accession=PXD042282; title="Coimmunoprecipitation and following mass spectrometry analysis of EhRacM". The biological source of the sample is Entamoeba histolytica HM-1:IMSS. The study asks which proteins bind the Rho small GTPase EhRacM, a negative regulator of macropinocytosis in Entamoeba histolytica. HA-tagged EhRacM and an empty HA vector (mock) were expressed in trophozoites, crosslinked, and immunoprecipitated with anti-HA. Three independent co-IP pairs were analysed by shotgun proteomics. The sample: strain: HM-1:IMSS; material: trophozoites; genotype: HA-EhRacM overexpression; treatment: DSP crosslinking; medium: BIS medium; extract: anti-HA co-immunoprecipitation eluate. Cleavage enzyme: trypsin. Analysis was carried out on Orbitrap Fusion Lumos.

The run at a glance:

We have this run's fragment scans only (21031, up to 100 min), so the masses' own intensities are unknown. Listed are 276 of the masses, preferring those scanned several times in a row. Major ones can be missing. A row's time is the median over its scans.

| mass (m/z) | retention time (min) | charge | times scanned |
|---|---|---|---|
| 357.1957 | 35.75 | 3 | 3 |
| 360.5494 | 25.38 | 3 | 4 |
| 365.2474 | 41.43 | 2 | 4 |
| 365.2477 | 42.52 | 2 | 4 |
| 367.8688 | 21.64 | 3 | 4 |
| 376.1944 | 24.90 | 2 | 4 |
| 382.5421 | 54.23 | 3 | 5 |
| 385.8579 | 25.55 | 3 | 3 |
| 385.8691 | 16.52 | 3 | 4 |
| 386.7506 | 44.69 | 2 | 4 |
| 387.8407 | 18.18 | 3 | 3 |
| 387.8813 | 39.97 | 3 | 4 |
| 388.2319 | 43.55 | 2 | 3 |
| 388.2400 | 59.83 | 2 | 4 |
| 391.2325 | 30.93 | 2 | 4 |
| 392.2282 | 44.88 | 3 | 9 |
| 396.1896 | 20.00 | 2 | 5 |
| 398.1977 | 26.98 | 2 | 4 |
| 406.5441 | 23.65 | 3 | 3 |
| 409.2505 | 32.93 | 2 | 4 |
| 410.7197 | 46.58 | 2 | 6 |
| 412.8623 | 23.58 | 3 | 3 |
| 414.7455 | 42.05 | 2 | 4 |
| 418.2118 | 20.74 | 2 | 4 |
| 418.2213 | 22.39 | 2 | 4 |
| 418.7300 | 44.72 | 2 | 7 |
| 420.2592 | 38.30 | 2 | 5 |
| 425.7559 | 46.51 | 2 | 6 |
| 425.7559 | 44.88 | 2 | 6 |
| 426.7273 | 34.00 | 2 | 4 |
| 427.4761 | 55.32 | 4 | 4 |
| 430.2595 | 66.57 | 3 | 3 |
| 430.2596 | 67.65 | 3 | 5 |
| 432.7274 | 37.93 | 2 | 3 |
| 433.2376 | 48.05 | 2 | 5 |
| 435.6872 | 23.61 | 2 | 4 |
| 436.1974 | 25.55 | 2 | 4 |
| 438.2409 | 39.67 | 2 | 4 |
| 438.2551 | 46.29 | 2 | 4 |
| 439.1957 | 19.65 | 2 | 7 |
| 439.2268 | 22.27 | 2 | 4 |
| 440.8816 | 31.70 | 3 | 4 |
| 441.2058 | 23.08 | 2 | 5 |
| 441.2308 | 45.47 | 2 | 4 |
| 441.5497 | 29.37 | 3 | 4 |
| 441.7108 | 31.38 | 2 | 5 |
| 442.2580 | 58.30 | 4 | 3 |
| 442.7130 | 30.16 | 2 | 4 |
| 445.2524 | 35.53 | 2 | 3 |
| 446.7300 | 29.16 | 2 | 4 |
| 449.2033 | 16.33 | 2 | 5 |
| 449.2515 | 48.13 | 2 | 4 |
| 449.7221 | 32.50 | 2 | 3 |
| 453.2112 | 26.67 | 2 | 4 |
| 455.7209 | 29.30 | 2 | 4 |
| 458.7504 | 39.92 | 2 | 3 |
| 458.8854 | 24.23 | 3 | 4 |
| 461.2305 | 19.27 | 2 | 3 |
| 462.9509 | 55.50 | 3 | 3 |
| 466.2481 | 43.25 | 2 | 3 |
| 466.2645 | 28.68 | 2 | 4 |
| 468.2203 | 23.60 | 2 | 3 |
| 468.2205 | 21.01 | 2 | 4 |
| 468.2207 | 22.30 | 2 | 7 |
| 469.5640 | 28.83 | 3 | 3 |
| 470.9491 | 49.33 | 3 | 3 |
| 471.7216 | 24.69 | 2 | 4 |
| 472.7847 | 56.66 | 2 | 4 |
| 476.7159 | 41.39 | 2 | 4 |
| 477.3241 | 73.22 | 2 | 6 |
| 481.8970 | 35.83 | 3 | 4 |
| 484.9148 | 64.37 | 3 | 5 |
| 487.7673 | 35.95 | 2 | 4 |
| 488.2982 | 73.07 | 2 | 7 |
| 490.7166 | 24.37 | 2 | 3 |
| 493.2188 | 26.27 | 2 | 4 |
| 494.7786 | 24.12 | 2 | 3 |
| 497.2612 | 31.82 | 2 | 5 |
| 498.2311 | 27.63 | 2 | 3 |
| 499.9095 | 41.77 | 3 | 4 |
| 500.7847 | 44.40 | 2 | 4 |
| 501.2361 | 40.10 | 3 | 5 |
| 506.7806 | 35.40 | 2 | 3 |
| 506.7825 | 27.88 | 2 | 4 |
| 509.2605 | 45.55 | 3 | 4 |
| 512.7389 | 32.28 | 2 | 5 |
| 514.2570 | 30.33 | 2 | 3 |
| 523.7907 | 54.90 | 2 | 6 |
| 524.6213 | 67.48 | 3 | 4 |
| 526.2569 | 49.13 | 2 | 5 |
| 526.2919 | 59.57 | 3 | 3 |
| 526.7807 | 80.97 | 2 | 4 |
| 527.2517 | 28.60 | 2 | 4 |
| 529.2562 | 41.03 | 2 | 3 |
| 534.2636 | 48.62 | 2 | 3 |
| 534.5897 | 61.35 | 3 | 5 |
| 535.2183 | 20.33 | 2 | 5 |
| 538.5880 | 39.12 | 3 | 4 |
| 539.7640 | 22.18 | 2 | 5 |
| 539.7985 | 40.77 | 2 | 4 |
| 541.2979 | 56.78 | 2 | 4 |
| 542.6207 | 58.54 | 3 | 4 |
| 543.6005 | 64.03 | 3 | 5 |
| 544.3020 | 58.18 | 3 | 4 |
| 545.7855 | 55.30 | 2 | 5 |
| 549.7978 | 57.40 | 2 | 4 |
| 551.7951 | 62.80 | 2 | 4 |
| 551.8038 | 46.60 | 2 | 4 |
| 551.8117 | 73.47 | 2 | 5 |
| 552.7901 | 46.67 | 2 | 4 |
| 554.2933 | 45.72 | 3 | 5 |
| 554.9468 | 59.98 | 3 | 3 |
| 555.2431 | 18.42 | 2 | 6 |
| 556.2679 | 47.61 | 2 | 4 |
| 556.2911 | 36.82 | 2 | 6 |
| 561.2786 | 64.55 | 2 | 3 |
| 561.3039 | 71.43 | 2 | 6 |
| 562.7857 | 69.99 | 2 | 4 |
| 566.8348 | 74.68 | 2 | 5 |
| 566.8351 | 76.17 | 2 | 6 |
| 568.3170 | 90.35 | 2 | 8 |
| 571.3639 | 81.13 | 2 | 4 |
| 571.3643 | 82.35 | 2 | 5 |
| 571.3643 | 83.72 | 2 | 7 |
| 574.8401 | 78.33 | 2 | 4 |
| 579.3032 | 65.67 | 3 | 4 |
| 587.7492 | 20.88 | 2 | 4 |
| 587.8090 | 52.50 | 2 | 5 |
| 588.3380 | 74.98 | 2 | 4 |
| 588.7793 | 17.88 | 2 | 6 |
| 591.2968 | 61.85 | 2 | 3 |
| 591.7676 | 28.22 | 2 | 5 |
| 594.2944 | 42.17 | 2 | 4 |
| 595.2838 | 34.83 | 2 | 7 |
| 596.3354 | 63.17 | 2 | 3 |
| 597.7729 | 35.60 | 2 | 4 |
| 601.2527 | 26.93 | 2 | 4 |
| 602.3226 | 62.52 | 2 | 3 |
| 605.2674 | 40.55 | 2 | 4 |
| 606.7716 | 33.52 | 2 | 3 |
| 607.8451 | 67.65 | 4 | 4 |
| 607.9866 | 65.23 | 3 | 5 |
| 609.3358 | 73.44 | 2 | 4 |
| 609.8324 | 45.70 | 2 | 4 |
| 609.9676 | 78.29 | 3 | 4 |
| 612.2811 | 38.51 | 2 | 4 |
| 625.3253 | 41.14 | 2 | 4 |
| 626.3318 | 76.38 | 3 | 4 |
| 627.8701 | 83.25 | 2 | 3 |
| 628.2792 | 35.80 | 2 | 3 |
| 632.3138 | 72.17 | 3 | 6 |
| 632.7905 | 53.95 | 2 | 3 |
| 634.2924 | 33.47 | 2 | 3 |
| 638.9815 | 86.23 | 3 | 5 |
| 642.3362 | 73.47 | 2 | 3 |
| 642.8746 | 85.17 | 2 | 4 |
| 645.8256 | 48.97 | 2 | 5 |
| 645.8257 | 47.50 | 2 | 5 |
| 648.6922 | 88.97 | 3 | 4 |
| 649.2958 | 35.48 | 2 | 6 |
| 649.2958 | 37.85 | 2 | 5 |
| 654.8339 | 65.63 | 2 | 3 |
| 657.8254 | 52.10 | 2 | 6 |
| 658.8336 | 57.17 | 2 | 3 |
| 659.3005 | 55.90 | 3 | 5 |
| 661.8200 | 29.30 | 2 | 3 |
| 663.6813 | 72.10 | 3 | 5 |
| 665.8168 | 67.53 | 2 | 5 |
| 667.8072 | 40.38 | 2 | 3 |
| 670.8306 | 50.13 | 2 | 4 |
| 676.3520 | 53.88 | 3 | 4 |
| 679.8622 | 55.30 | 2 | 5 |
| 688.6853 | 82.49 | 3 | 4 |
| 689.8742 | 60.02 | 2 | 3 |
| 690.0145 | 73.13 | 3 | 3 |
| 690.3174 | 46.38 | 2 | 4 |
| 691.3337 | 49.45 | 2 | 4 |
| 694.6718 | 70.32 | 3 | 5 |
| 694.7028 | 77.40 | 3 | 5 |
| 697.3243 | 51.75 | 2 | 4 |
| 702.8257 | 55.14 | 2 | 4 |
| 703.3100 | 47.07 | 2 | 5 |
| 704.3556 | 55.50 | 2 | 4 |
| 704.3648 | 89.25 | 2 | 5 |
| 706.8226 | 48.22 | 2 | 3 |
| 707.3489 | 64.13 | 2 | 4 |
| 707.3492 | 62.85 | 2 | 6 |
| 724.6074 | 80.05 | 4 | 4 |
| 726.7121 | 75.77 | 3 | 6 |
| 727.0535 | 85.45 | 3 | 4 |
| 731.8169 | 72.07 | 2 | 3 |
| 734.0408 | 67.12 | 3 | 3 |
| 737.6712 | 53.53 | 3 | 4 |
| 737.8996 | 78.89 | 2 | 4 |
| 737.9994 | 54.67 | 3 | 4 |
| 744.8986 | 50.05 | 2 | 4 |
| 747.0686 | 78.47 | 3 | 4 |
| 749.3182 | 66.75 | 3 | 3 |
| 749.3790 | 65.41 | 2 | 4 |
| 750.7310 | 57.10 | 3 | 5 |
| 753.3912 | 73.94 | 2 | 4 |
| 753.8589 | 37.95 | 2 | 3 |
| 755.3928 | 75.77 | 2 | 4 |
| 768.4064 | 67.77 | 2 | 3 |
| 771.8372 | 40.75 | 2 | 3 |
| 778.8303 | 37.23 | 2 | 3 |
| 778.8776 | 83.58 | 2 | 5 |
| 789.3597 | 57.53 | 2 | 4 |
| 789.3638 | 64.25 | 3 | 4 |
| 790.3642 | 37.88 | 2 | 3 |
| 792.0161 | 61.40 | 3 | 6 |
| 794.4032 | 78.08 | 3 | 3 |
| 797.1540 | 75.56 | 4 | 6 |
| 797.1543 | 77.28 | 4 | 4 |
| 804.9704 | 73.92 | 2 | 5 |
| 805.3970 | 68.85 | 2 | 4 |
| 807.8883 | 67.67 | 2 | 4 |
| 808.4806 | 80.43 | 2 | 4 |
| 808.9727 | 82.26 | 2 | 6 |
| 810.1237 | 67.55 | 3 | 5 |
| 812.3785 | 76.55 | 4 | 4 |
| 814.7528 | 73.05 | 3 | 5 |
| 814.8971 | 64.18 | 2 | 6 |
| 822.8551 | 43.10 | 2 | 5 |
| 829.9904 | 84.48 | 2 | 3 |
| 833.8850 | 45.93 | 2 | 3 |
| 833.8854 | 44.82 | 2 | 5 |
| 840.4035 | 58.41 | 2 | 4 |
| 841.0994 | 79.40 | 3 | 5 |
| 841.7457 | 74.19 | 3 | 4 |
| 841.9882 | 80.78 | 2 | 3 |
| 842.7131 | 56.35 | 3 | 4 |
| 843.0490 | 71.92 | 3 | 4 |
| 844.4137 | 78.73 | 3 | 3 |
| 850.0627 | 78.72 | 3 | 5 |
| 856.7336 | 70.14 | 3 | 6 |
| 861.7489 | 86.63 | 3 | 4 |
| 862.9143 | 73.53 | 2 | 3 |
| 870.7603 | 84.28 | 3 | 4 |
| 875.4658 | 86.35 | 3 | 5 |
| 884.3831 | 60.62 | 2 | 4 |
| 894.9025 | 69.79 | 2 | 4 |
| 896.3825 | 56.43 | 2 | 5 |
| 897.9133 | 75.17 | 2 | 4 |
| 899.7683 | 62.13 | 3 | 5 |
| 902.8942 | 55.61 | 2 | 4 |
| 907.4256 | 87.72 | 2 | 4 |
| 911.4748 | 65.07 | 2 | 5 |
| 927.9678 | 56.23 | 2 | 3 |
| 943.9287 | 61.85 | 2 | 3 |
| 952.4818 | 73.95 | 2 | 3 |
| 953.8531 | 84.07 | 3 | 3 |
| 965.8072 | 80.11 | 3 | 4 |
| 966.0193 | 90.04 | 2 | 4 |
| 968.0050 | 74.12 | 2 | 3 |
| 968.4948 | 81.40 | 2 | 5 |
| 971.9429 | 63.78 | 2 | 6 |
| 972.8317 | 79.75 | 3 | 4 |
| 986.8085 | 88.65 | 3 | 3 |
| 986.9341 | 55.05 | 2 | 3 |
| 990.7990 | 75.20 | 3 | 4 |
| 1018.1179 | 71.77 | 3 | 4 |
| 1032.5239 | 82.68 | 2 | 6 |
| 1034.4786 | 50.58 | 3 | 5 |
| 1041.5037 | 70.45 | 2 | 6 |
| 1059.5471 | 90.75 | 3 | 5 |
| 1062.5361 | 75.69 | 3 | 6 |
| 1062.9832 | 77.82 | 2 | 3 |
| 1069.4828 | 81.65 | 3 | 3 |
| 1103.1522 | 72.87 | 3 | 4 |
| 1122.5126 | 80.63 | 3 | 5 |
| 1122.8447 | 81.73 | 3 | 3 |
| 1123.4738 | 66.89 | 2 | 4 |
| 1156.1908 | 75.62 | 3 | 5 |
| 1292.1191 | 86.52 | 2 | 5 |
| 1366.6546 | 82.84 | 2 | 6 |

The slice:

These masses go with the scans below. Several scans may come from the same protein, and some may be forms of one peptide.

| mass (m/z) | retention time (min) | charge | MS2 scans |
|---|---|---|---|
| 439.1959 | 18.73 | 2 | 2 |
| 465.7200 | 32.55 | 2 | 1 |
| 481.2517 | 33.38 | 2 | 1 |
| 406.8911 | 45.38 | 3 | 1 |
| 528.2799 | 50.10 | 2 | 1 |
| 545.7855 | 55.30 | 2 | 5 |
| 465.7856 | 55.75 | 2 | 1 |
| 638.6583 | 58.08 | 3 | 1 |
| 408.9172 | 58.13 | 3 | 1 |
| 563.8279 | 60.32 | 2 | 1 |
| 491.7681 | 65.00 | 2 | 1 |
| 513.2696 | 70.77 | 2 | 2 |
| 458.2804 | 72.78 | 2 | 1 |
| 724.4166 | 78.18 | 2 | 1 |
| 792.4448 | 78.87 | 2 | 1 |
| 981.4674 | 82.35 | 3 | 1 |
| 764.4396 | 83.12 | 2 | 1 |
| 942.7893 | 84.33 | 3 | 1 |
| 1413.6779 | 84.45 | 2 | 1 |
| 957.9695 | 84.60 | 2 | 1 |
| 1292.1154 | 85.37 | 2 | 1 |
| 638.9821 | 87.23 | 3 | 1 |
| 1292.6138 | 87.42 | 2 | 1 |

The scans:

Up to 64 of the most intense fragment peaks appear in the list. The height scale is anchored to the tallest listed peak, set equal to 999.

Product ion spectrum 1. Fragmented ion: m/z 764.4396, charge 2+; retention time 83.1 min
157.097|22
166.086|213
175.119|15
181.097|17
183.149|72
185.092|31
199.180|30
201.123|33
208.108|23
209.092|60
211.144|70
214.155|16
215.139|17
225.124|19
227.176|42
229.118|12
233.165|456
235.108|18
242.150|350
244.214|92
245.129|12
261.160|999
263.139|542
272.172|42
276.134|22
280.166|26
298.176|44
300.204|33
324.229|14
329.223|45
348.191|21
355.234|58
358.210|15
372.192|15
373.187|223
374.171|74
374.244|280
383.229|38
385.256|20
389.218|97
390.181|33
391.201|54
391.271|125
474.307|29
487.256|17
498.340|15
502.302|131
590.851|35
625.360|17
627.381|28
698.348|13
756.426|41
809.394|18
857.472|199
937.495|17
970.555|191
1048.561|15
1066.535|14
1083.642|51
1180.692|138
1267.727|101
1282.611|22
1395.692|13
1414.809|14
Annotated peaks: 175.119 y1+, 272.172 y2+, 385.256 y3+, 498.340 y4+, 627.381 y5+, 756.426 y6+, 857.472 y7+, 970.555 y8+, 1083.642 y9+, 1180.692 y10+, 590.851 y10++, 1267.727 y11+, 261.160 b2+, 348.191 b3+, 625.360 y11-H2O++, 233.165 a2+, 157.097 int SP-CO, 183.149 int PI-CO, 185.092 int SP, 199.180 int II-CO, 211.144 int PI, 215.139 int IT, 227.176 int II, 235.108 int FS, 280.166 int SPI-H2O, 298.176 int SPI, 324.229 int PII
Best match: IFSPIITEELLPR (very likely, 90%)
From: 1-phosphatidylinositol 4-kinase (EHI_148700, C4LT40)

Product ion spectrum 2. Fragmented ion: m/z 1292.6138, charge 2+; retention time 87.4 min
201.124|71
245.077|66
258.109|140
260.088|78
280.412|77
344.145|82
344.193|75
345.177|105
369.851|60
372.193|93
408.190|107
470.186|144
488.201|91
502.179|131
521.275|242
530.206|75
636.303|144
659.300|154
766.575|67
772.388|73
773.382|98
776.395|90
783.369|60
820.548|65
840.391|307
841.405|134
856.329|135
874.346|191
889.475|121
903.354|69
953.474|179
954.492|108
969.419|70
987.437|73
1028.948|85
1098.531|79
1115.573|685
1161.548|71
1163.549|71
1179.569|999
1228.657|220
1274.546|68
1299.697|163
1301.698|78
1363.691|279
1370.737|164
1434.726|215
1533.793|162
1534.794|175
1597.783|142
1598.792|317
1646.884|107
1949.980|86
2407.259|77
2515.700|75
Annotated peaks: 408.190 y3+, 521.275 y4+, 636.303 y5+, 783.369 y6+, 840.391 y7+, 953.474 y8+, 1179.569 y10+, 1363.691 y12+, 1434.726 y13+, 1597.783 y14+, 260.088 b3+, 488.201 b5+, 874.346 b8+, 344.193 y3-CH4SO+, 776.395 y7-CH4SO+, 889.475 y8-CH4SO+, 1115.573 y10-CH4SO+, 1161.548 y10-H2O+, 1228.657 y11-CH4SO+, 1299.697 y12-CH4SO+, 1370.737 y13-CH4SO+, 1533.793 y14-CH4SO+, 1646.884 y15-CH4SO+, 1949.980 y17-H2O+, 470.186 b5-H2O+, 856.329 b8-H2O+, 969.419 b9-H2O+, 1274.546 b12-H2O+, 245.077 int DE, 258.109 int EQ, 344.145 int N[Deamidated]LD, 502.179 int DEQE, 659.300 int PELGFD, 1534.794 y14-CH4SO+ iso1
Best match: SGN[Deamidated]LDEQEIYAALPELGFDLNM[Oxidation]K (very likely, 95%)
From: Grainin 1 (EHI_167300, C4MAF9)

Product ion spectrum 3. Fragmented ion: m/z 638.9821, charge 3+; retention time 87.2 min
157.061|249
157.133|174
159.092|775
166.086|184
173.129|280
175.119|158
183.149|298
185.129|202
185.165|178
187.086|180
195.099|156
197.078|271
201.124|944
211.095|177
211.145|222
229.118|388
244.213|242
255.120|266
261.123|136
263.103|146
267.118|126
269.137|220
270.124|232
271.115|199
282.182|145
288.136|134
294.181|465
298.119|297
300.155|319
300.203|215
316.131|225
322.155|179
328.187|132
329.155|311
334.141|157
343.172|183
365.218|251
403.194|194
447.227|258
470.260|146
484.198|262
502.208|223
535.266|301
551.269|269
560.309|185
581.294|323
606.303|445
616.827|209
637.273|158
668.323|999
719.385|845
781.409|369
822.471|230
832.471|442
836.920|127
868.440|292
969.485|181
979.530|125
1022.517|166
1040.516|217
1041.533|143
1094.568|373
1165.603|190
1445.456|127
Annotated peaks: 294.181 y2+, 581.294 y5+, 668.323 y6+, 781.409 y7+, 868.440 y8+, 969.485 y9+, 1040.516 y10+, 316.131 b2+, 502.208 b3+, 1022.517 y10-H2O+, 616.827 y12-H2O++, 298.119 b2-H2O+, 484.198 b3-H2O+, 288.136 a2+, 282.182 int PLA, 470.260 int PLATS, 159.092 immonium W
Best match: EWWYPLATSISGTEFK (near certain, 99%)
From: Grainin 1 (EHI_167300, C4MAF9)

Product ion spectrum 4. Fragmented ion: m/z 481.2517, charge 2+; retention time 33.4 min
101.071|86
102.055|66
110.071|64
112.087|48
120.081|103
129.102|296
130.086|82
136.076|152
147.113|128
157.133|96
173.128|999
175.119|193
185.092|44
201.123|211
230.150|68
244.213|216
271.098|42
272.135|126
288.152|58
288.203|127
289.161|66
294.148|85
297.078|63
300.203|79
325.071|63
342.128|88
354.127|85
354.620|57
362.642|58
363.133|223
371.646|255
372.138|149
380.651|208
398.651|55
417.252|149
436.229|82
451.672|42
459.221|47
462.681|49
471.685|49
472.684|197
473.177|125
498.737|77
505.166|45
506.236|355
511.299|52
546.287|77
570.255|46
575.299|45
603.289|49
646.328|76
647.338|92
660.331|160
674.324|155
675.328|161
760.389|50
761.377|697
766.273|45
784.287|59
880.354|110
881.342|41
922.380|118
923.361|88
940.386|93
Annotated peaks: 175.119 y1+, 288.203 y2+, 546.287 y4+, 660.331 y5+, 761.377 y6+, 201.123 b2+, 173.128 a2+, 102.055 immonium E, 112.087 immonium R-NH3
Best match: SITNEEIR (near certain, 99%)
From: 1-phosphatidylinositol 4-kinase (EHI_148700, C4LT40)

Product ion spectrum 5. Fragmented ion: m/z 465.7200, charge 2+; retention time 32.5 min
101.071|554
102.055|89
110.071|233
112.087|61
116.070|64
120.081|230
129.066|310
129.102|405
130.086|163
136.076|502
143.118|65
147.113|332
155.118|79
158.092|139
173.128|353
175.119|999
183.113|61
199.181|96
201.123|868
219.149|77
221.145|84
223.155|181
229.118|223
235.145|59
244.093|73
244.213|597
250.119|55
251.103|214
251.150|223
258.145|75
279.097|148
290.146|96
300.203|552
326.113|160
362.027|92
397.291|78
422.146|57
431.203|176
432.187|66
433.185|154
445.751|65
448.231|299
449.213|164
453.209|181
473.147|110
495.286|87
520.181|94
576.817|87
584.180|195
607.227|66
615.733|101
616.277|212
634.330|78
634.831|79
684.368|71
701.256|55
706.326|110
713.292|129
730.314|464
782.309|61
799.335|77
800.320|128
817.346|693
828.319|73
Annotated peaks: 175.119 y1+, 290.146 y2+, 453.209 y3+, 616.277 y4+, 730.314 y5+, 817.346 y6+, 201.123 b2+, 158.092 y1-NH3+, 713.292 y5-NH3+, 799.335 y6-H2O+, 800.320 y6-NH3+, 183.113 b2-H2O+, 173.128 a2+, 112.087 immonium R-NH3, 136.076 immonium Y
Best match: LSNYYDR (near certain, 99%)
From: 1-phosphatidylinositol 4-kinase (EHI_148700, C4LT40)

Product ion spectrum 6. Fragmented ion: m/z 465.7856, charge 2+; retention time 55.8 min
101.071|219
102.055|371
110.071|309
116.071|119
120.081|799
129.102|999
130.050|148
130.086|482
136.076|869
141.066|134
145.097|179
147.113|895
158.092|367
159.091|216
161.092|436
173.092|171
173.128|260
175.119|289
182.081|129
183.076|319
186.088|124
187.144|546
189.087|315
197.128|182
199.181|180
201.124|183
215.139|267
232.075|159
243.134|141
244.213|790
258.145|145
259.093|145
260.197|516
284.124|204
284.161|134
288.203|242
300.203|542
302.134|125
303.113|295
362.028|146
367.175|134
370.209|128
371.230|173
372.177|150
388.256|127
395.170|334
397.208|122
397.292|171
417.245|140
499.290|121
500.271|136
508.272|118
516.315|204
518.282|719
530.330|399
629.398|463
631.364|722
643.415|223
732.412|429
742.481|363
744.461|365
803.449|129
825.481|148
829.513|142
Annotated peaks: 147.113 y1+, 260.197 y2+, 388.256 y3+, 516.315 y4+, 629.398 y5+, 742.481 y6+, 829.513 y7+, 189.087 b2+, 129.102 y1-H2O+, 130.086 y1-NH3+, 371.230 y3-NH3+, 499.290 y4-NH3+, 284.161 b3-H2O+, 161.092 a2+, 370.209 int LQQ, 101.071 immonium Q
Best match: TSLLQQLK (near certain, 99%)
From: 1-phosphatidylinositol 4-kinase (EHI_148700, C4LT40)

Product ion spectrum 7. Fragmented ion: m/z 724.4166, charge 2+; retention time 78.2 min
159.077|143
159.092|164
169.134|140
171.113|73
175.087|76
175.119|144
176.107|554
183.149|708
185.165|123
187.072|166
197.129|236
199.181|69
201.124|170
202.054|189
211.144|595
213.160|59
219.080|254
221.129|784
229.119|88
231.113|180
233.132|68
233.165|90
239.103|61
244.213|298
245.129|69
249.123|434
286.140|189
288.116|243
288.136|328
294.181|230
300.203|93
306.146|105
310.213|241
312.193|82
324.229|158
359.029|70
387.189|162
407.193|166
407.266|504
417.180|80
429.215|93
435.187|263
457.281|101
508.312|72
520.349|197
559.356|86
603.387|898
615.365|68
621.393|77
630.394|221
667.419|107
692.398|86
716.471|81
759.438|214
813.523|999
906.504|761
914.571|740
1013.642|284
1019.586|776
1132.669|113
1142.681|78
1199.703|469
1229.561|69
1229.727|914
Annotated peaks: 294.181 y2+, 407.266 y3+, 603.387 y5+, 716.471 y6+, 813.523 y7+, 914.571 y8+, 1013.642 y9+, 1142.681 y10+, 1199.703 y11+, 249.123 b2+, 306.146 b3+, 435.187 b4+, 231.113 b2-H2O+, 288.136 b3-H2O+, 417.180 b4-H2O+, 221.129 a2+, 407.193 a4+, 286.140 int GEV, 288.116 int TGE, 310.213 int LPV, 312.193 int TPL, 387.189 int TGEV, 457.281 int PVIF, 520.349 int PLPVI, 667.419 int PLPVIF
Best match: FTGEVTPLPVIFK (near certain, 99%)
From: 1-phosphatidylinositol 4-kinase (EHI_148700, C4LT40)
Likely also present: AM[Oxidation]PIIFEAGTLLR, charge 2, m/z 724.40; its peaks: 175.119 y1+, 219.080 b2+, 429.215 b4+, 559.356 y5+, 630.394 y6+, 759.438 y7+, 906.504 y8+, 1019.586 y9+, 1132.669 y10+, 1229.727 y11+

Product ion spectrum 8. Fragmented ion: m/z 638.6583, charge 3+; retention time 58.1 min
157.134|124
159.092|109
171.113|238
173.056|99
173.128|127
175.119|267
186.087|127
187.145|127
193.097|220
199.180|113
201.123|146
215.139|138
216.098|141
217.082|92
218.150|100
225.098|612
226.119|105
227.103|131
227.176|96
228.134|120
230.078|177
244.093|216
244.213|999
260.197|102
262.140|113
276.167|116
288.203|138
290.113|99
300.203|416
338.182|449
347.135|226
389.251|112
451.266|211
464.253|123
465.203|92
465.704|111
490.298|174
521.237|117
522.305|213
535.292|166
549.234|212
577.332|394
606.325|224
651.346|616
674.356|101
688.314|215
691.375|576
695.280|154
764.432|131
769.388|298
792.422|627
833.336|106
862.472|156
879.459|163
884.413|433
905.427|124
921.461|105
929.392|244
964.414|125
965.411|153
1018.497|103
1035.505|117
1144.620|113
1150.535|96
Annotated peaks: 175.119 y1+, 276.167 y2+, 389.251 y3+, 490.298 y4+, 577.332 y5+, 691.375 y6+, 792.422 y7+, 921.461 y8+, 1035.505 y9+, 1150.535 y10+, 225.098 b2+, 338.182 b3+, 451.266 b4+, 522.305 b5+, 651.346 b6+, 764.432 b7+, 879.459 b8+, 688.314 y12-NH3++, 187.145 int TL-CO, 199.180 int IL-CO, 215.139 int TL, 216.098 int TN, 227.176 int IL, 230.078 int DN, 244.093 int NE
Best match: SHILAEIDNETNSTLTR (near certain, 99%)
From: 1-phosphatidylinositol 4-kinase (EHI_148700, C4LT40)

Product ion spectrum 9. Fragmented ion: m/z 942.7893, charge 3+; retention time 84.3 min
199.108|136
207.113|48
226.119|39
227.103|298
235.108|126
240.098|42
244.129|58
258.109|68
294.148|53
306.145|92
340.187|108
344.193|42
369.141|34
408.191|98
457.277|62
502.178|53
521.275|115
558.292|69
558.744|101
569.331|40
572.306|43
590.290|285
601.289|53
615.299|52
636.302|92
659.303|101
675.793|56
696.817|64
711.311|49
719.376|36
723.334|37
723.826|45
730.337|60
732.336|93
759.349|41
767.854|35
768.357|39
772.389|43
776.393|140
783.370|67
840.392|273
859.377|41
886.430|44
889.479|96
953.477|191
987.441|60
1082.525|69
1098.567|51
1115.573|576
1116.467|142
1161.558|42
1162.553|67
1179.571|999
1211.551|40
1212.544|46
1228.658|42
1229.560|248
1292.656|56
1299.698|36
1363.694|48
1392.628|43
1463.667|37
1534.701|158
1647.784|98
Compared with scan 2, the neutral mass is about 242.13 Da heavier. Shared peaks include scan 2's y3+, y4+, y5+, y6+, y7+, y8+, y10+ and y12+. Shifted by that mass: that scan's b5+ to 730.337 (b7+ here).
Annotated peaks: 294.148 y2+, 408.191 y3+, 521.275 y4+, 636.302 y5+, 783.370 y6+, 840.392 y7+, 953.477 y8+, 1082.525 y9+, 1179.571 y10+, 590.290 y10++, 1292.656 y11+, 1363.694 y12+, 244.129 b2+, 730.337 b7+, 859.377 b8+, 987.441 b9+, 558.744 b10++, 1229.560 b11+, 1392.628 b12+, 696.817 b12++, 1463.667 b13+, 732.336 b13++, 1534.701 b14+, 767.854 b14++, 1647.784 b15+, 344.193 y3-CH4SO+, 457.277 y4-CH4SO+, 572.306 y5-CH4SO+, 719.376 y6-CH4SO+, 776.393 y7-CH4SO+, 889.479 y8-CH4SO+, 1115.573 y10-CH4SO+, 1161.558 y10-H2O+, 1162.553 y10-NH3+, 558.292 y10-CH4SO++, 1228.658 y11-CH4SO+, 1299.698 y12-CH4SO+, 226.119 b2-H2O+, 227.103 b2-NH3+, 1211.551 b11-H2O+, 1212.544 b11-NH3+, 723.334 b13-H2O++, 723.826 b13-NH3++, 759.349 b14-NH3++, 207.113 int YA-CO, 235.108 int YA, 240.098 int EQ-H2O, 258.109 int EQ, 306.145 int YAA, 340.187 int LPE, 502.178 int DEQE, 659.303 int PELGFD, 768.357 b14++ iso1
Best match: DKSGNLDEQEIYAALPELGFDLNM[Oxidation]K (near certain, 99%)
From: Grainin 1 (EHI_167300, C4MAF9)

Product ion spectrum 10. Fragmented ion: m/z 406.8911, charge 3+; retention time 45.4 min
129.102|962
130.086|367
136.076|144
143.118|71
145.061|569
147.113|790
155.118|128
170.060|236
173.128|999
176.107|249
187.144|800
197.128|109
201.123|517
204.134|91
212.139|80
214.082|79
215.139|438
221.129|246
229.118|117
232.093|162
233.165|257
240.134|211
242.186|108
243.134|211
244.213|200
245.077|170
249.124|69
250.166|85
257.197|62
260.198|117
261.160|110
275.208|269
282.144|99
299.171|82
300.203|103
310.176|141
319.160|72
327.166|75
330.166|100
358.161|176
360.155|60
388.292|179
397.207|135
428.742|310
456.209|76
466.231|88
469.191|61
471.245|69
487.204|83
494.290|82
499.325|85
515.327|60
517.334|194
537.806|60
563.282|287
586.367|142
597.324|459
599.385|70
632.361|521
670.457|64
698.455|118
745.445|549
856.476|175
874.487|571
Annotated peaks: 147.113 y1+, 275.208 y2+, 388.292 y3+, 517.334 y4+, 632.361 y5+, 745.445 y6+, 874.487 y7+, 494.290 y8++, 537.806 y9++, 145.061 b2+, 232.093 b3+, 129.102 y1-H2O+, 130.086 y1-NH3+, 257.197 y2-H2O+, 499.325 y4-H2O+, 250.166 y4-H2O++, 856.476 y7-H2O+, 428.742 y7-H2O++, 214.082 b3-H2O+, 327.166 b4-H2O+, 456.209 b5-H2O+, 330.166 int SLE, 358.161 int ELD, 471.245 int LELD, 487.204 int ELDE
Best match: SGSLELDELKK (near certain, 99%)
From: Grainin 1 (EHI_167300, C4MAF9)

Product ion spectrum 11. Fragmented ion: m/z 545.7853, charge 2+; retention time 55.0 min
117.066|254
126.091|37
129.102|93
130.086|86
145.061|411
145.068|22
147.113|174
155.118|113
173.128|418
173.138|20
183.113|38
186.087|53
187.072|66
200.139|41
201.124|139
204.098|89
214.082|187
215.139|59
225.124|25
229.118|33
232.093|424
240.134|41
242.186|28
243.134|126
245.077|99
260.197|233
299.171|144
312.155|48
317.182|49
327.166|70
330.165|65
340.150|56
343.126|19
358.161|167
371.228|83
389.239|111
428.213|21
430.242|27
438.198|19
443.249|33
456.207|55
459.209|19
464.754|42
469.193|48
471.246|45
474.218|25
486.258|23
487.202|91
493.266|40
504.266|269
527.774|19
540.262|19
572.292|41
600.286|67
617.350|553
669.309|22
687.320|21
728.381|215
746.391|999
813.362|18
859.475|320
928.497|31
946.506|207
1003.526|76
Relative to scan 10, the neutral mass is about 128.10 Da lighter. Recurring here: scan 10's b2+, b3+ and y1+. Shifted by that mass: that scan's y3+ to 260.197 (y2+ here), y4+ to 389.239 (y3+ here), y5+ to 504.266 (y4+ here), y6+ to 617.350 (y5+ here), y7+ to 746.391 (y6+ here).
Annotated peaks: 147.113 y1+, 260.197 y2+, 389.239 y3+, 504.266 y4+, 617.350 y5+, 746.391 y6+, 859.475 y7+, 430.242 y7++, 946.506 y8+, 1003.526 y9+, 145.061 b2+, 232.093 b3+, 474.218 b5+, 129.102 y1-H2O+, 130.086 y1-NH3+, 242.186 y2-H2O+, 371.228 y3-H2O+, 486.258 y4-H2O+, 728.381 y6-H2O+, 928.497 y8-H2O+, 464.754 y8-H2O++, 493.266 y9-H2O++, 214.082 b3-H2O+, 327.166 b4-H2O+, 456.207 b5-H2O+, 813.362 b8-H2O+, 117.066 a2+, 204.098 a3+, 173.128 int SL-CO, 183.113 int SL-H2O, 201.124 int SL, 215.139 int LE-CO, 225.124 int LE-H2O, 229.118 int LD, 243.134 int LE, 245.077 int DE, 312.155 int SLE-H2O, 330.165 int SLE, 340.150 int ELD-H2O, 358.161 int ELD, 443.249 int SLEL, 471.246 int LELD, 487.202 int ELDE
Best match: SGSLELDELK (near certain, 99%)
From: Grainin 1 (EHI_167300, C4MAF9)

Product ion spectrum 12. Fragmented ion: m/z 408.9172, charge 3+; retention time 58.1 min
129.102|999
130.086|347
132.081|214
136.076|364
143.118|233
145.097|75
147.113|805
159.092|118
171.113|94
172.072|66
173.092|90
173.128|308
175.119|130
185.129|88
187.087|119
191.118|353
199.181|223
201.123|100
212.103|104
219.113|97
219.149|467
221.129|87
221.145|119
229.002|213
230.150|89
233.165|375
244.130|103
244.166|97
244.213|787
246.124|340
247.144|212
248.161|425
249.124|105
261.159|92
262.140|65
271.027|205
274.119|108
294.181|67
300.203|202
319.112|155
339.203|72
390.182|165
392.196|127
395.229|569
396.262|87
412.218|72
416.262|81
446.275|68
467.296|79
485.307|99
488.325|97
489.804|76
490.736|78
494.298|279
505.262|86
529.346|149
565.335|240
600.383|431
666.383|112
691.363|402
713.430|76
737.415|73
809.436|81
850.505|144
Annotated peaks: 147.113 y1+, 248.161 y2+, 395.229 y3+, 494.298 y4+, 565.335 y5+, 666.383 y6+, 737.415 y7+, 850.505 y8+, 489.804 y9++, 247.144 b2+, 488.325 b4+, 129.102 y1-H2O+, 130.086 y1-NH3+, 230.150 y2-H2O+, 713.430 b7-H2O+, 219.149 a2+, 244.130 int ATA
Best match: FVKLATAVFTK (near certain, 99%)
From: Grainin 1 (EHI_167300, C4MAF9)

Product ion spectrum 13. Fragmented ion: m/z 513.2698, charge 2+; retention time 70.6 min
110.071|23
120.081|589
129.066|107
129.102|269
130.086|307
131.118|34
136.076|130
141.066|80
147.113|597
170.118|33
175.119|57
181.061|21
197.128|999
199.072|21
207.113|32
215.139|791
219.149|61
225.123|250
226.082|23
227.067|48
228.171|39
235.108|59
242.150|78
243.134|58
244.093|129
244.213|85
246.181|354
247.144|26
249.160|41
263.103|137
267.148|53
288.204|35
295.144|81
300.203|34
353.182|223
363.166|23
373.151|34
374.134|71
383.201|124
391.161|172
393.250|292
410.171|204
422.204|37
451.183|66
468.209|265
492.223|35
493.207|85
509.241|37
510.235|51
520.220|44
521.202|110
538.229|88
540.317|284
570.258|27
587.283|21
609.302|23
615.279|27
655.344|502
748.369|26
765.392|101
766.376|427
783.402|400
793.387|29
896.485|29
Annotated peaks: 147.113 y1+, 246.181 y2+, 393.250 y3+, 540.317 y4+, 655.344 y5+, 783.402 y6+, 896.485 y7+, 243.134 b2+, 129.102 y1-H2O+, 130.086 y1-NH3+, 228.171 y2-H2O+, 765.392 y6-H2O+, 766.376 y6-NH3+, 383.201 y6-H2O++, 225.123 b2-H2O+, 353.182 b3-H2O+, 468.209 b4-H2O+, 615.279 b5-H2O+, 215.139 a2+, 219.149 int FV-CO, 235.108 int DF-CO, 242.150 int LQ, 244.093 int QD, 247.144 int FV, 263.103 int DF, 267.148 int FF-CO, 295.144 int FF, 391.161 int QDF, 410.171 int DFF, 509.241 int DFFV, 538.229 int QDFF, 120.081 immonium F
Best match: ELQDFFVK (near certain, 99%)
From: Grainin 1 (EHI_167300, C4MAF9)

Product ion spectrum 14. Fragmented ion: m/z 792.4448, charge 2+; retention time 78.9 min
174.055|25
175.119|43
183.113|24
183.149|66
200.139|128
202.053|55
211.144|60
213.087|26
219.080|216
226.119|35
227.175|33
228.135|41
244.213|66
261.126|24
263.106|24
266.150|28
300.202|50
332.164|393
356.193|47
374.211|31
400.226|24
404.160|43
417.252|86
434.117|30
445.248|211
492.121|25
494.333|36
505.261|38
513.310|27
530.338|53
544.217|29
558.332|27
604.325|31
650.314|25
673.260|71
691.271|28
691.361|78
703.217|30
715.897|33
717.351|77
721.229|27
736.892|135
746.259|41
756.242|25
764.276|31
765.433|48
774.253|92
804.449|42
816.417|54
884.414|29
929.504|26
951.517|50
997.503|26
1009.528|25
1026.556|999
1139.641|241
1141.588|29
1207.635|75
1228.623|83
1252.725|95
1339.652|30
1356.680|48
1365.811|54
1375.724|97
Annotated peaks: 175.119 y1+, 717.351 y6+, 816.417 y7+, 929.504 y8+, 1026.556 y9+, 1139.641 y10+, 1252.725 y11+, 1365.811 y12+, 219.080 b2+, 332.164 b3+, 445.248 b4+, 558.332 b5+, 1009.528 y9-NH3+, 494.333 b5-CH4SO+, 417.252 a4+, 530.338 a5+, 227.175 int LL, 261.126 int M[Oxidation]L, 374.211 int M[Oxidation]LL
Best match: AM[Oxidation]LLLPLVGNEIER (near certain, 99%)
From: 1-phosphatidylinositol 4-kinase (EHI_148700, C4LT40)
Likely also present: LPPAPIISFGPSDFK, charge 2, m/z 793.44; its peaks: 211.144 b2+, 650.314 y6+, 884.414 y8+, 997.503 y9+, 1207.635 y11+, 1375.724 y13+

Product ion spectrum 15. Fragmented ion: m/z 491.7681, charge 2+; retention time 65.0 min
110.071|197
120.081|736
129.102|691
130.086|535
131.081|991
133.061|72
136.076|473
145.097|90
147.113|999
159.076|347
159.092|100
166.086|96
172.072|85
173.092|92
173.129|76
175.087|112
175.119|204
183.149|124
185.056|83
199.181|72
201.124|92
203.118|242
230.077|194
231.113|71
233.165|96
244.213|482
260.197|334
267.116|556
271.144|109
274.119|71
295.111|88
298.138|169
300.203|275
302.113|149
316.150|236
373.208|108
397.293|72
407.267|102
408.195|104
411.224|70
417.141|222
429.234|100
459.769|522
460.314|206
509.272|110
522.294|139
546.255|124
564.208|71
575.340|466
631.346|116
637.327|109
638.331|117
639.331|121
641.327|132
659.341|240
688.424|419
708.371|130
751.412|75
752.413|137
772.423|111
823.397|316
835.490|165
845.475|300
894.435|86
Annotated peaks: 147.113 y1+, 260.197 y2+, 460.314 y4+, 575.340 y5+, 688.424 y6+, 835.490 y7+, 295.111 b2+, 408.195 b3+, 129.102 y1-H2O+, 130.086 y1-NH3+, 231.113 b2-CH4SO+, 546.255 b5-CH4SO+, 659.341 b6-CH4SO+, 772.423 b7-CH4SO+, 267.116 a2+, 459.769 precursor-CH4SO++, 298.138 int IDS-H2O, 316.150 int IDS, 429.234 int IDSL, 120.081 immonium F
Best match: M[Oxidation]FIDSLIK (near certain, 99%)
From: 1-phosphatidylinositol 4-kinase (EHI_148700, C4LT40)

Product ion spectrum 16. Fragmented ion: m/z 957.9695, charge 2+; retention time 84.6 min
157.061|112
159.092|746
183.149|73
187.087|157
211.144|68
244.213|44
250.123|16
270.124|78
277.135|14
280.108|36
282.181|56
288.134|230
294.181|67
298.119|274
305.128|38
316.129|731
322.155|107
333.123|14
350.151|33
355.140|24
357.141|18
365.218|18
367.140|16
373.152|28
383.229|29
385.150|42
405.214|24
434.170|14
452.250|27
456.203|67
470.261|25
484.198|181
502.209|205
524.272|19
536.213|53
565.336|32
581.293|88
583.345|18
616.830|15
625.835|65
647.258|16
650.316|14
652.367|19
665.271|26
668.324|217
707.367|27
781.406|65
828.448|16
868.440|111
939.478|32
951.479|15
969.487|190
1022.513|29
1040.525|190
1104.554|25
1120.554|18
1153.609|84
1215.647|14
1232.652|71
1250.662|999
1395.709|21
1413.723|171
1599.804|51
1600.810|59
Same neutral mass as scan 3, at another charge, but 3 min earlier. Shared peaks include scan 3's b3+, y2+, y5+, y6+, y7+, y8+, y9+ and y10+.
Annotated peaks: 294.181 y2+, 524.272 y4+, 581.293 y5+, 668.324 y6+, 781.406 y7+, 868.440 y8+, 969.487 y9+, 1040.525 y10+, 1153.609 y11+, 1250.662 y12+, 625.835 y12++, 1413.723 y13+, 707.367 y13++, 1599.804 y14+, 316.129 b2+, 502.209 b3+, 665.271 b4+, 405.214 y3-H2O+, 650.316 y6-H2O+, 951.479 y9-H2O+, 1022.513 y10-H2O+, 1232.652 y12-H2O+, 616.830 y12-H2O++, 1395.709 y13-H2O+, 298.119 b2-H2O+, 484.198 b3-H2O+, 647.258 b4-H2O+, 288.134 a2+, 183.149 int PL-CO, 211.144 int PL, 282.181 int PLA, 322.155 int WY-CO, 350.151 int WY, 383.229 int PLAT, 470.261 int PLATS, 583.345 int PLATSI, 159.092 immonium W, 1600.810 y14+ iso1
Best match: EWWYPLATSISGTEFK (near certain, 99%)
From: Grainin 1 (EHI_167300, C4MAF9)

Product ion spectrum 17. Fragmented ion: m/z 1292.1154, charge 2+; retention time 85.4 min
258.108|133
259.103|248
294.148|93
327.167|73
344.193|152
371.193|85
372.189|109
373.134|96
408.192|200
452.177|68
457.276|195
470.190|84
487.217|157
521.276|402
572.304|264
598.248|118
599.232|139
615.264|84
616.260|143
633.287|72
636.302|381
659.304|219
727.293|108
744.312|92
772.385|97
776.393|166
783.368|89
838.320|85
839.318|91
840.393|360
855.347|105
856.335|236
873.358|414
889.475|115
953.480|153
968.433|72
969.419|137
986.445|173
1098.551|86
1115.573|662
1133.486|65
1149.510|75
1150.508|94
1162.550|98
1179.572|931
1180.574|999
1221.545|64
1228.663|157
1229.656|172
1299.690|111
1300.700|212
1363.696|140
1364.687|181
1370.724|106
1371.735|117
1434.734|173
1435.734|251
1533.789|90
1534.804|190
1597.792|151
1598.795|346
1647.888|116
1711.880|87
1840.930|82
Relative to scan 2, the neutral mass is about 1.00 Da lighter. Recurring here: that scan's y5+, y6+, y7+, y8+, y10+, y12+, y13+ and y14+. Moved by the same mass: that scan's b5+ to 487.217, b8+ to 873.358.
Annotated peaks: 294.148 y2+, 408.192 y3+, 521.276 y4+, 636.302 y5+, 783.368 y6+, 840.393 y7+, 953.480 y8+, 1179.572 y10+, 1363.696 y12+, 1434.734 y13+, 1597.792 y14+, 259.103 b3+, 372.189 b4+, 487.217 b5+, 616.260 b6+, 744.312 b7+, 873.358 b8+, 986.445 b9+, 1149.510 b10+, 457.276 y4-CH4SO+, 572.304 y5-CH4SO+, 776.393 y7-CH4SO+, 889.475 y8-CH4SO+, 1115.573 y10-CH4SO+, 1162.550 y10-NH3+, 1228.663 y11-CH4SO+, 1299.690 y12-CH4SO+, 1370.724 y13-CH4SO+, 1533.789 y14-CH4SO+, 470.190 b5-NH3+, 598.248 b6-H2O+, 599.232 b6-NH3+, 727.293 b7-NH3+, 855.347 b8-H2O+, 856.335 b8-NH3+, 968.433 b9-H2O+, 969.419 b9-NH3+, 344.193 a4+, 258.108 int EQ, 371.193 int QEI, 373.134 int DEQ, 659.304 int PELGFD, 1150.508 b10+ iso1, 1180.574 y10+ iso1, 1229.656 y11-CH4SO+ iso1, 1371.735 y13-CH4SO+ iso1, 1435.734 y13+ iso1
Best match: SGNLDEQEIYAALPELGFDLNM[Oxidation]K (near certain, 99%)
From: Grainin 1 (EHI_167300, C4MAF9)

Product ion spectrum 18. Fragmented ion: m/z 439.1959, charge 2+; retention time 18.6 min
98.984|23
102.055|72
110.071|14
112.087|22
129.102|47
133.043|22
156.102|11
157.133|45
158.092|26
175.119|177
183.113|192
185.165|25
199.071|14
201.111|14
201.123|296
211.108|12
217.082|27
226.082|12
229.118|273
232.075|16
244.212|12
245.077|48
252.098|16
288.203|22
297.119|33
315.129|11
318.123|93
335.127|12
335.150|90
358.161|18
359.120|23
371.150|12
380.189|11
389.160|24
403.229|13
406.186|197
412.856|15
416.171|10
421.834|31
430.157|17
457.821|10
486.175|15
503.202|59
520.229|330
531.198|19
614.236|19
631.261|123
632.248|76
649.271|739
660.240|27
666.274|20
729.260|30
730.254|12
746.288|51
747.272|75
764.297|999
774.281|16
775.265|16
Annotated peaks: 175.119 y1+, 335.150 y2+, 406.186 y3+, 520.229 y4+, 649.271 y5+, 764.297 y6+, 229.118 b2+, 358.161 b3+, 158.092 y1-NH3+, 318.123 y2-NH3+, 389.160 y3-NH3+, 503.202 y4-NH3+, 631.261 y5-H2O+, 632.248 y5-NH3+, 746.288 y6-H2O+, 747.272 y6-NH3+, 211.108 b2-H2O+, 201.123 a2+, 217.082 int DE-CO, 232.075 int AC[Carbamidomethyl], 245.077 int DE, 297.119 int ENA-H2O, 315.129 int ENA, 359.120 int DEN, 430.157 int DENA, 102.055 immonium E, 112.087 immonium R-NH3, 133.043 immonium C(cam)
Best match: LDENAC[Carbamidomethyl]R (near certain, 99%)
From: Grainin 1 (EHI_167300, C4MAF9)

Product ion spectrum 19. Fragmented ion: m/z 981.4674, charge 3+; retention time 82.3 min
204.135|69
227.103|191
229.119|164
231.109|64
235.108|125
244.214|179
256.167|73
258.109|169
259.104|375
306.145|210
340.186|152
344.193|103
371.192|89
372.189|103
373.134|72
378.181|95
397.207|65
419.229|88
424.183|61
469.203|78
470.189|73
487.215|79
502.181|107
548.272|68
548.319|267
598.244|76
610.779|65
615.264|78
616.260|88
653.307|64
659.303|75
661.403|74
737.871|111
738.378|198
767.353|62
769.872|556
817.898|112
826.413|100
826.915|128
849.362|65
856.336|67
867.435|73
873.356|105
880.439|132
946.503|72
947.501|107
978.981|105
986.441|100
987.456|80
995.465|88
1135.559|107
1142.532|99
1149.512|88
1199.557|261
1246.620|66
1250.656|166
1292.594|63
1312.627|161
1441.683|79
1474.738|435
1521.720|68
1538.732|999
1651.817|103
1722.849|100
Against scan 17, this peptide measures about 359.16 Da heavier. Shared peaks include scan 17's b3+, b4+, b5+, b6+, b8+, b9+ and b10+. Shifted by that mass: scan 17's y2+ to 653.307 (y5+ here), y3+ to 767.353 (y6+ here), y4+ to 880.439 (y7+ here), y5+ to 995.465 (y8+ here), y6+ to 1142.532 (y9+ here).
Annotated peaks: 378.181 y3+, 653.307 y5+, 767.353 y6+, 880.439 y7+, 995.465 y8+, 1142.532 y9+, 1199.557 y10+, 1312.627 y11+, 1441.683 y12+, 1538.732 y13+, 769.872 y13++, 1651.817 y14+, 826.413 y14++, 1722.849 y15+, 978.981 y17++, 259.104 b3+, 372.189 b4+, 487.215 b5+, 616.260 b6+, 873.356 b8+, 986.441 b9+, 1149.512 b10+, 1135.559 y10-CH4SO+, 1474.738 y13-CH4SO+, 1521.720 y13-NH3+, 737.871 y13-CH4SO++, 817.898 y14-NH3++, 469.203 b5-H2O+, 470.189 b5-NH3+, 598.244 b6-H2O+, 856.336 b8-NH3+, 231.109 a3+, 344.193 a4+, 227.103 int PE, 229.119 int LD, 235.108 int YA, 256.167 int AAL, 258.109 int EQ, 306.145 int YAA, 340.186 int LPE, 371.192 int QEI, 373.134 int DEQ, 397.207 int PELG, 419.229 int IYAA, 502.181 int DEQE, 659.303 int PELGFD, 738.378 y13-CH4SO++ iso1, 826.915 y14++ iso1
Best match: SGNLDEQEIYAALPELGFDLNM[Oxidation]KAC[Carbamidomethyl]K (near certain, 99%)
From: Grainin 1 (EHI_167300, C4MAF9)

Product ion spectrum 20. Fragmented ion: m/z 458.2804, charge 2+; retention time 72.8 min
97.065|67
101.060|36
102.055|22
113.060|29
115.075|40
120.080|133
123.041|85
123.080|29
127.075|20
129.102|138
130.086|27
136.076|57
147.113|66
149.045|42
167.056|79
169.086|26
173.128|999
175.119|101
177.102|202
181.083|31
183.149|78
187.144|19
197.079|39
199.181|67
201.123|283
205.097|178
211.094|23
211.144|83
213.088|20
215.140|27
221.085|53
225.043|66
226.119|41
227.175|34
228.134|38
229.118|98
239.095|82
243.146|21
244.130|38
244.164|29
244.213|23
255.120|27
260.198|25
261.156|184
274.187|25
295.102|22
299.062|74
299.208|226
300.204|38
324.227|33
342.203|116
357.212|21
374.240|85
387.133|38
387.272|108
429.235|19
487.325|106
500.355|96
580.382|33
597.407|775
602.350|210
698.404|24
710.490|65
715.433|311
Annotated peaks: 147.113 y1+, 261.156 y2+, 374.240 y3+, 487.325 y4+, 244.164 y4++, 602.350 y5+, 715.433 y6+, 201.123 b2+, 429.235 b4+, 129.102 y1-H2O+, 130.086 y1-NH3+, 243.146 y2-H2O+, 244.130 y2-NH3+, 357.212 y3-NH3+, 698.404 y6-NH3+, 173.128 a2+, 342.203 int LLD
Best match: SLLDILNK (near certain, 98%)
From: 1-phosphatidylinositol 4-kinase (EHI_148700, C4LT40)
Likely also present: GFIPLIVR, charge 2, m/z 457.80; its peaks: 175.119 y1+, 205.097 b2+, 274.187 y2+, 387.272 y3+, 500.355 y4+, 597.407 y5+, 710.490 y6+

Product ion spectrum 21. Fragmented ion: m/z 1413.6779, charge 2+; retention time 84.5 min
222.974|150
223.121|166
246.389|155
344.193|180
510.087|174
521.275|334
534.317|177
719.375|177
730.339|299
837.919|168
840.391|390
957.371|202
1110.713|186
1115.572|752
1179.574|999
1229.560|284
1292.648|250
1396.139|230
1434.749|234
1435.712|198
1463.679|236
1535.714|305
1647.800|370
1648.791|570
The same neutral mass as scan 9, in a different charge state and at about the same time. The peaks in common include scan 9's b7+, b11+, b13+, b15+, y4+, y7+, y10+ and y11+.
Annotated peaks: 521.275 y4+, 840.391 y7+, 1179.574 y10+, 1292.648 y11+, 1434.749 y13+, 730.339 b7+, 1229.560 b11+, 1463.679 b13+, 1647.800 b15+, 344.193 y3-CH4SO+, 719.375 y6-CH4SO+, 1115.572 y10-CH4SO+, 1648.791 b15+ iso1
Best match: DKSGNLDEQEIYAALPELGFDLNM[Oxidation]K (very likely, 90%)
From: Grainin 1 (EHI_167300, C4MAF9)

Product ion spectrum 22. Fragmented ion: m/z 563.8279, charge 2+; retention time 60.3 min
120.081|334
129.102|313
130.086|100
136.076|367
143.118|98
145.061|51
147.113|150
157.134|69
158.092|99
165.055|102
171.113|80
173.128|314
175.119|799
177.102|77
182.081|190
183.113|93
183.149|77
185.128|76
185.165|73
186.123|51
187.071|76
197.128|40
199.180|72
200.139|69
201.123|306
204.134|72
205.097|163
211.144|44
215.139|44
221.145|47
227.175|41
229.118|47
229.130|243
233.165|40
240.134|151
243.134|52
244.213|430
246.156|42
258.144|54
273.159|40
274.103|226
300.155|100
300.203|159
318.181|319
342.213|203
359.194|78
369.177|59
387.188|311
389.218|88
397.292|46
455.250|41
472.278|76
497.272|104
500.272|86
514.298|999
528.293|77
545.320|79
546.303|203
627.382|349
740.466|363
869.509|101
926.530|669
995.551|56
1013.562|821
Annotated peaks: 175.119 y1+, 514.298 y4+, 627.382 y5+, 740.466 y6+, 869.509 y7+, 926.530 y8+, 1013.562 y9+, 201.123 b2+, 258.144 b3+, 387.188 b4+, 500.272 b5+, 158.092 y1-NH3+, 497.272 y4-NH3+, 995.551 y9-H2O+, 183.113 b2-H2O+, 240.134 b3-H2O+, 369.177 b4-H2O+, 173.128 a2+, 359.194 a4+, 472.278 a5+, 145.061 int SG, 183.149 int IP-CO, 187.071 int GE, 199.180 int LI-CO, 211.144 int IP, 215.139 int EL-CO, 227.175 int LI, 243.134 int EL, 274.103 int SGE, 300.155 int GEL
Best match: ISGELIPIER (near certain, 99%)
From: 1-phosphatidylinositol 4-kinase (EHI_148700, C4LT40)

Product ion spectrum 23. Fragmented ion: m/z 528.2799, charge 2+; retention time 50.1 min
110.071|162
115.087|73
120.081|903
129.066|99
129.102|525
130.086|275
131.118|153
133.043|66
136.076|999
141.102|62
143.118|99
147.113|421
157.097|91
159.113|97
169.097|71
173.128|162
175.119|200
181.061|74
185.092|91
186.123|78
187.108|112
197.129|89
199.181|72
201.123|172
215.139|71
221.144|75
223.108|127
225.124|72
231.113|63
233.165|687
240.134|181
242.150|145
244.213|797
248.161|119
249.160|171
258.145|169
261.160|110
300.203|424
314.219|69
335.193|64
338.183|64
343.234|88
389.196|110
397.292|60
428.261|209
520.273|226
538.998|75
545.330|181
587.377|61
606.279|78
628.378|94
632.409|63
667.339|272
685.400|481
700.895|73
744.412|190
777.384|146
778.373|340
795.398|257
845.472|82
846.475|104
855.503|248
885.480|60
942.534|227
Annotated peaks: 147.113 y1+, 248.161 y2+, 520.273 y5+, 667.339 y6+, 795.398 y7+, 261.160 b2+, 129.102 y1-H2O+, 130.086 y1-NH3+, 777.384 y7-H2O+, 778.373 y7-NH3+, 389.196 y7-H2O++, 233.165 a2+, 120.081 immonium F
Best match: FIQFGNTTK (near certain, 99%)
From: 1-phosphatidylinositol 4-kinase (EHI_148700, C4LT40)
Likely also present: ISGIGTVPVGR, charge 2, m/z 528.31; its peaks: 175.119 y1+, 201.123 b2+, 258.145 b3+, 428.261 y4+, 628.378 y6+, 685.400 y7+, 855.503 y9+, 942.534 y10+

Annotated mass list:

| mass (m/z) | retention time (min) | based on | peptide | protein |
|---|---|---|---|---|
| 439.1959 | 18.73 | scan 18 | LDENAC[Carbamidomethyl]R | Grainin 1 (C4MAF9) |
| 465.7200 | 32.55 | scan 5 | LSNYYDR | 1-phosphatidylinositol 4-kinase (C4LT40) |
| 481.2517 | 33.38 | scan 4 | SITNEEIR | 1-phosphatidylinositol 4-kinase (C4LT40) |
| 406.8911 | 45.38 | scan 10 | SGSLELDELKK | Grainin 1 (C4MAF9) |
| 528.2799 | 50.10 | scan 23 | FIQFGNTTK | 1-phosphatidylinositol 4-kinase (C4LT40) |
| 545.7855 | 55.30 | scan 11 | SGSLELDELK | Grainin 1 (C4MAF9) |
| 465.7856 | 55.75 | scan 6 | TSLLQQLK | 1-phosphatidylinositol 4-kinase (C4LT40) |
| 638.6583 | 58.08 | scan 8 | SHILAEIDNETNSTLTR | 1-phosphatidylinositol 4-kinase (C4LT40) |
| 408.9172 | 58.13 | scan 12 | FVKLATAVFTK | Grainin 1 (C4MAF9) |
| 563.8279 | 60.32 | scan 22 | ISGELIPIER | 1-phosphatidylinositol 4-kinase (C4LT40) |
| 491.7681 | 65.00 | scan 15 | M[Oxidation]FIDSLIK | 1-phosphatidylinositol 4-kinase (C4LT40) |
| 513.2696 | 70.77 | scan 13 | ELQDFFVK | Grainin 1 (C4MAF9) |
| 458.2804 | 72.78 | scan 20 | SLLDILNK | 1-phosphatidylinositol 4-kinase (C4LT40) |
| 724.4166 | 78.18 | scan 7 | FTGEVTPLPVIFK | 1-phosphatidylinositol 4-kinase (C4LT40) |
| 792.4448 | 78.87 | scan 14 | AM[Oxidation]LLLPLVGNEIER | 1-phosphatidylinositol 4-kinase (C4LT40) |
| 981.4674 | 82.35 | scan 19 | SGNLDEQEIYAALPELGFDLNM[Oxidation]KAC[Carbamidomethyl]K | Grainin 1 (C4MAF9) |
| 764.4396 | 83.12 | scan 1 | IFSPIITEELLPR | 1-phosphatidylinositol 4-kinase (C4LT40) |
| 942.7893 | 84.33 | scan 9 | DKSGNLDEQEIYAALPELGFDLNM[Oxidation]K | Grainin 1 (C4MAF9) |
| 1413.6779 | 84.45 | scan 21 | DKSGNLDEQEIYAALPELGFDLNM[Oxidation]K | Grainin 1 (C4MAF9) |
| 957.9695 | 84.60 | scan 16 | EWWYPLATSISGTEFK | Grainin 1 (C4MAF9) |
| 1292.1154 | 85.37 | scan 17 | SGNLDEQEIYAALPELGFDLNM[Oxidation]K | Grainin 1 (C4MAF9) |
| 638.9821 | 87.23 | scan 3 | EWWYPLATSISGTEFK | Grainin 1 (C4MAF9) |
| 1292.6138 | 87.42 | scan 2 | SGN[Deamidated]LDEQEIYAALPELGFDLNM[Oxidation]K | Grainin 1 (C4MAF9) |

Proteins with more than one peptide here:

- Scans 1, 4, 5, 6, 7, 8, 14, 15, 20, 22 and 23: 11 peptides of 1-phosphatidylinositol 4-kinase (EHI_148700, C4LT40). These scans cover residues 111-118, 221-227, 266-278, 402-409, 420-428, 510-526, 535-542, 804-811, 1068-1081, 1319-1328 and 1388-1400 of its 1656 residues.
- Scans 2, 3, 9, 10, 11, 12, 13, 16, 17, 18, 19 and 21: 9 peptides of Grainin 1 (EHI_167300, C4MAF9). These scans cover residues 31-54, 60-70, 79-85, 110-120 and 124-151 of its 215 residues.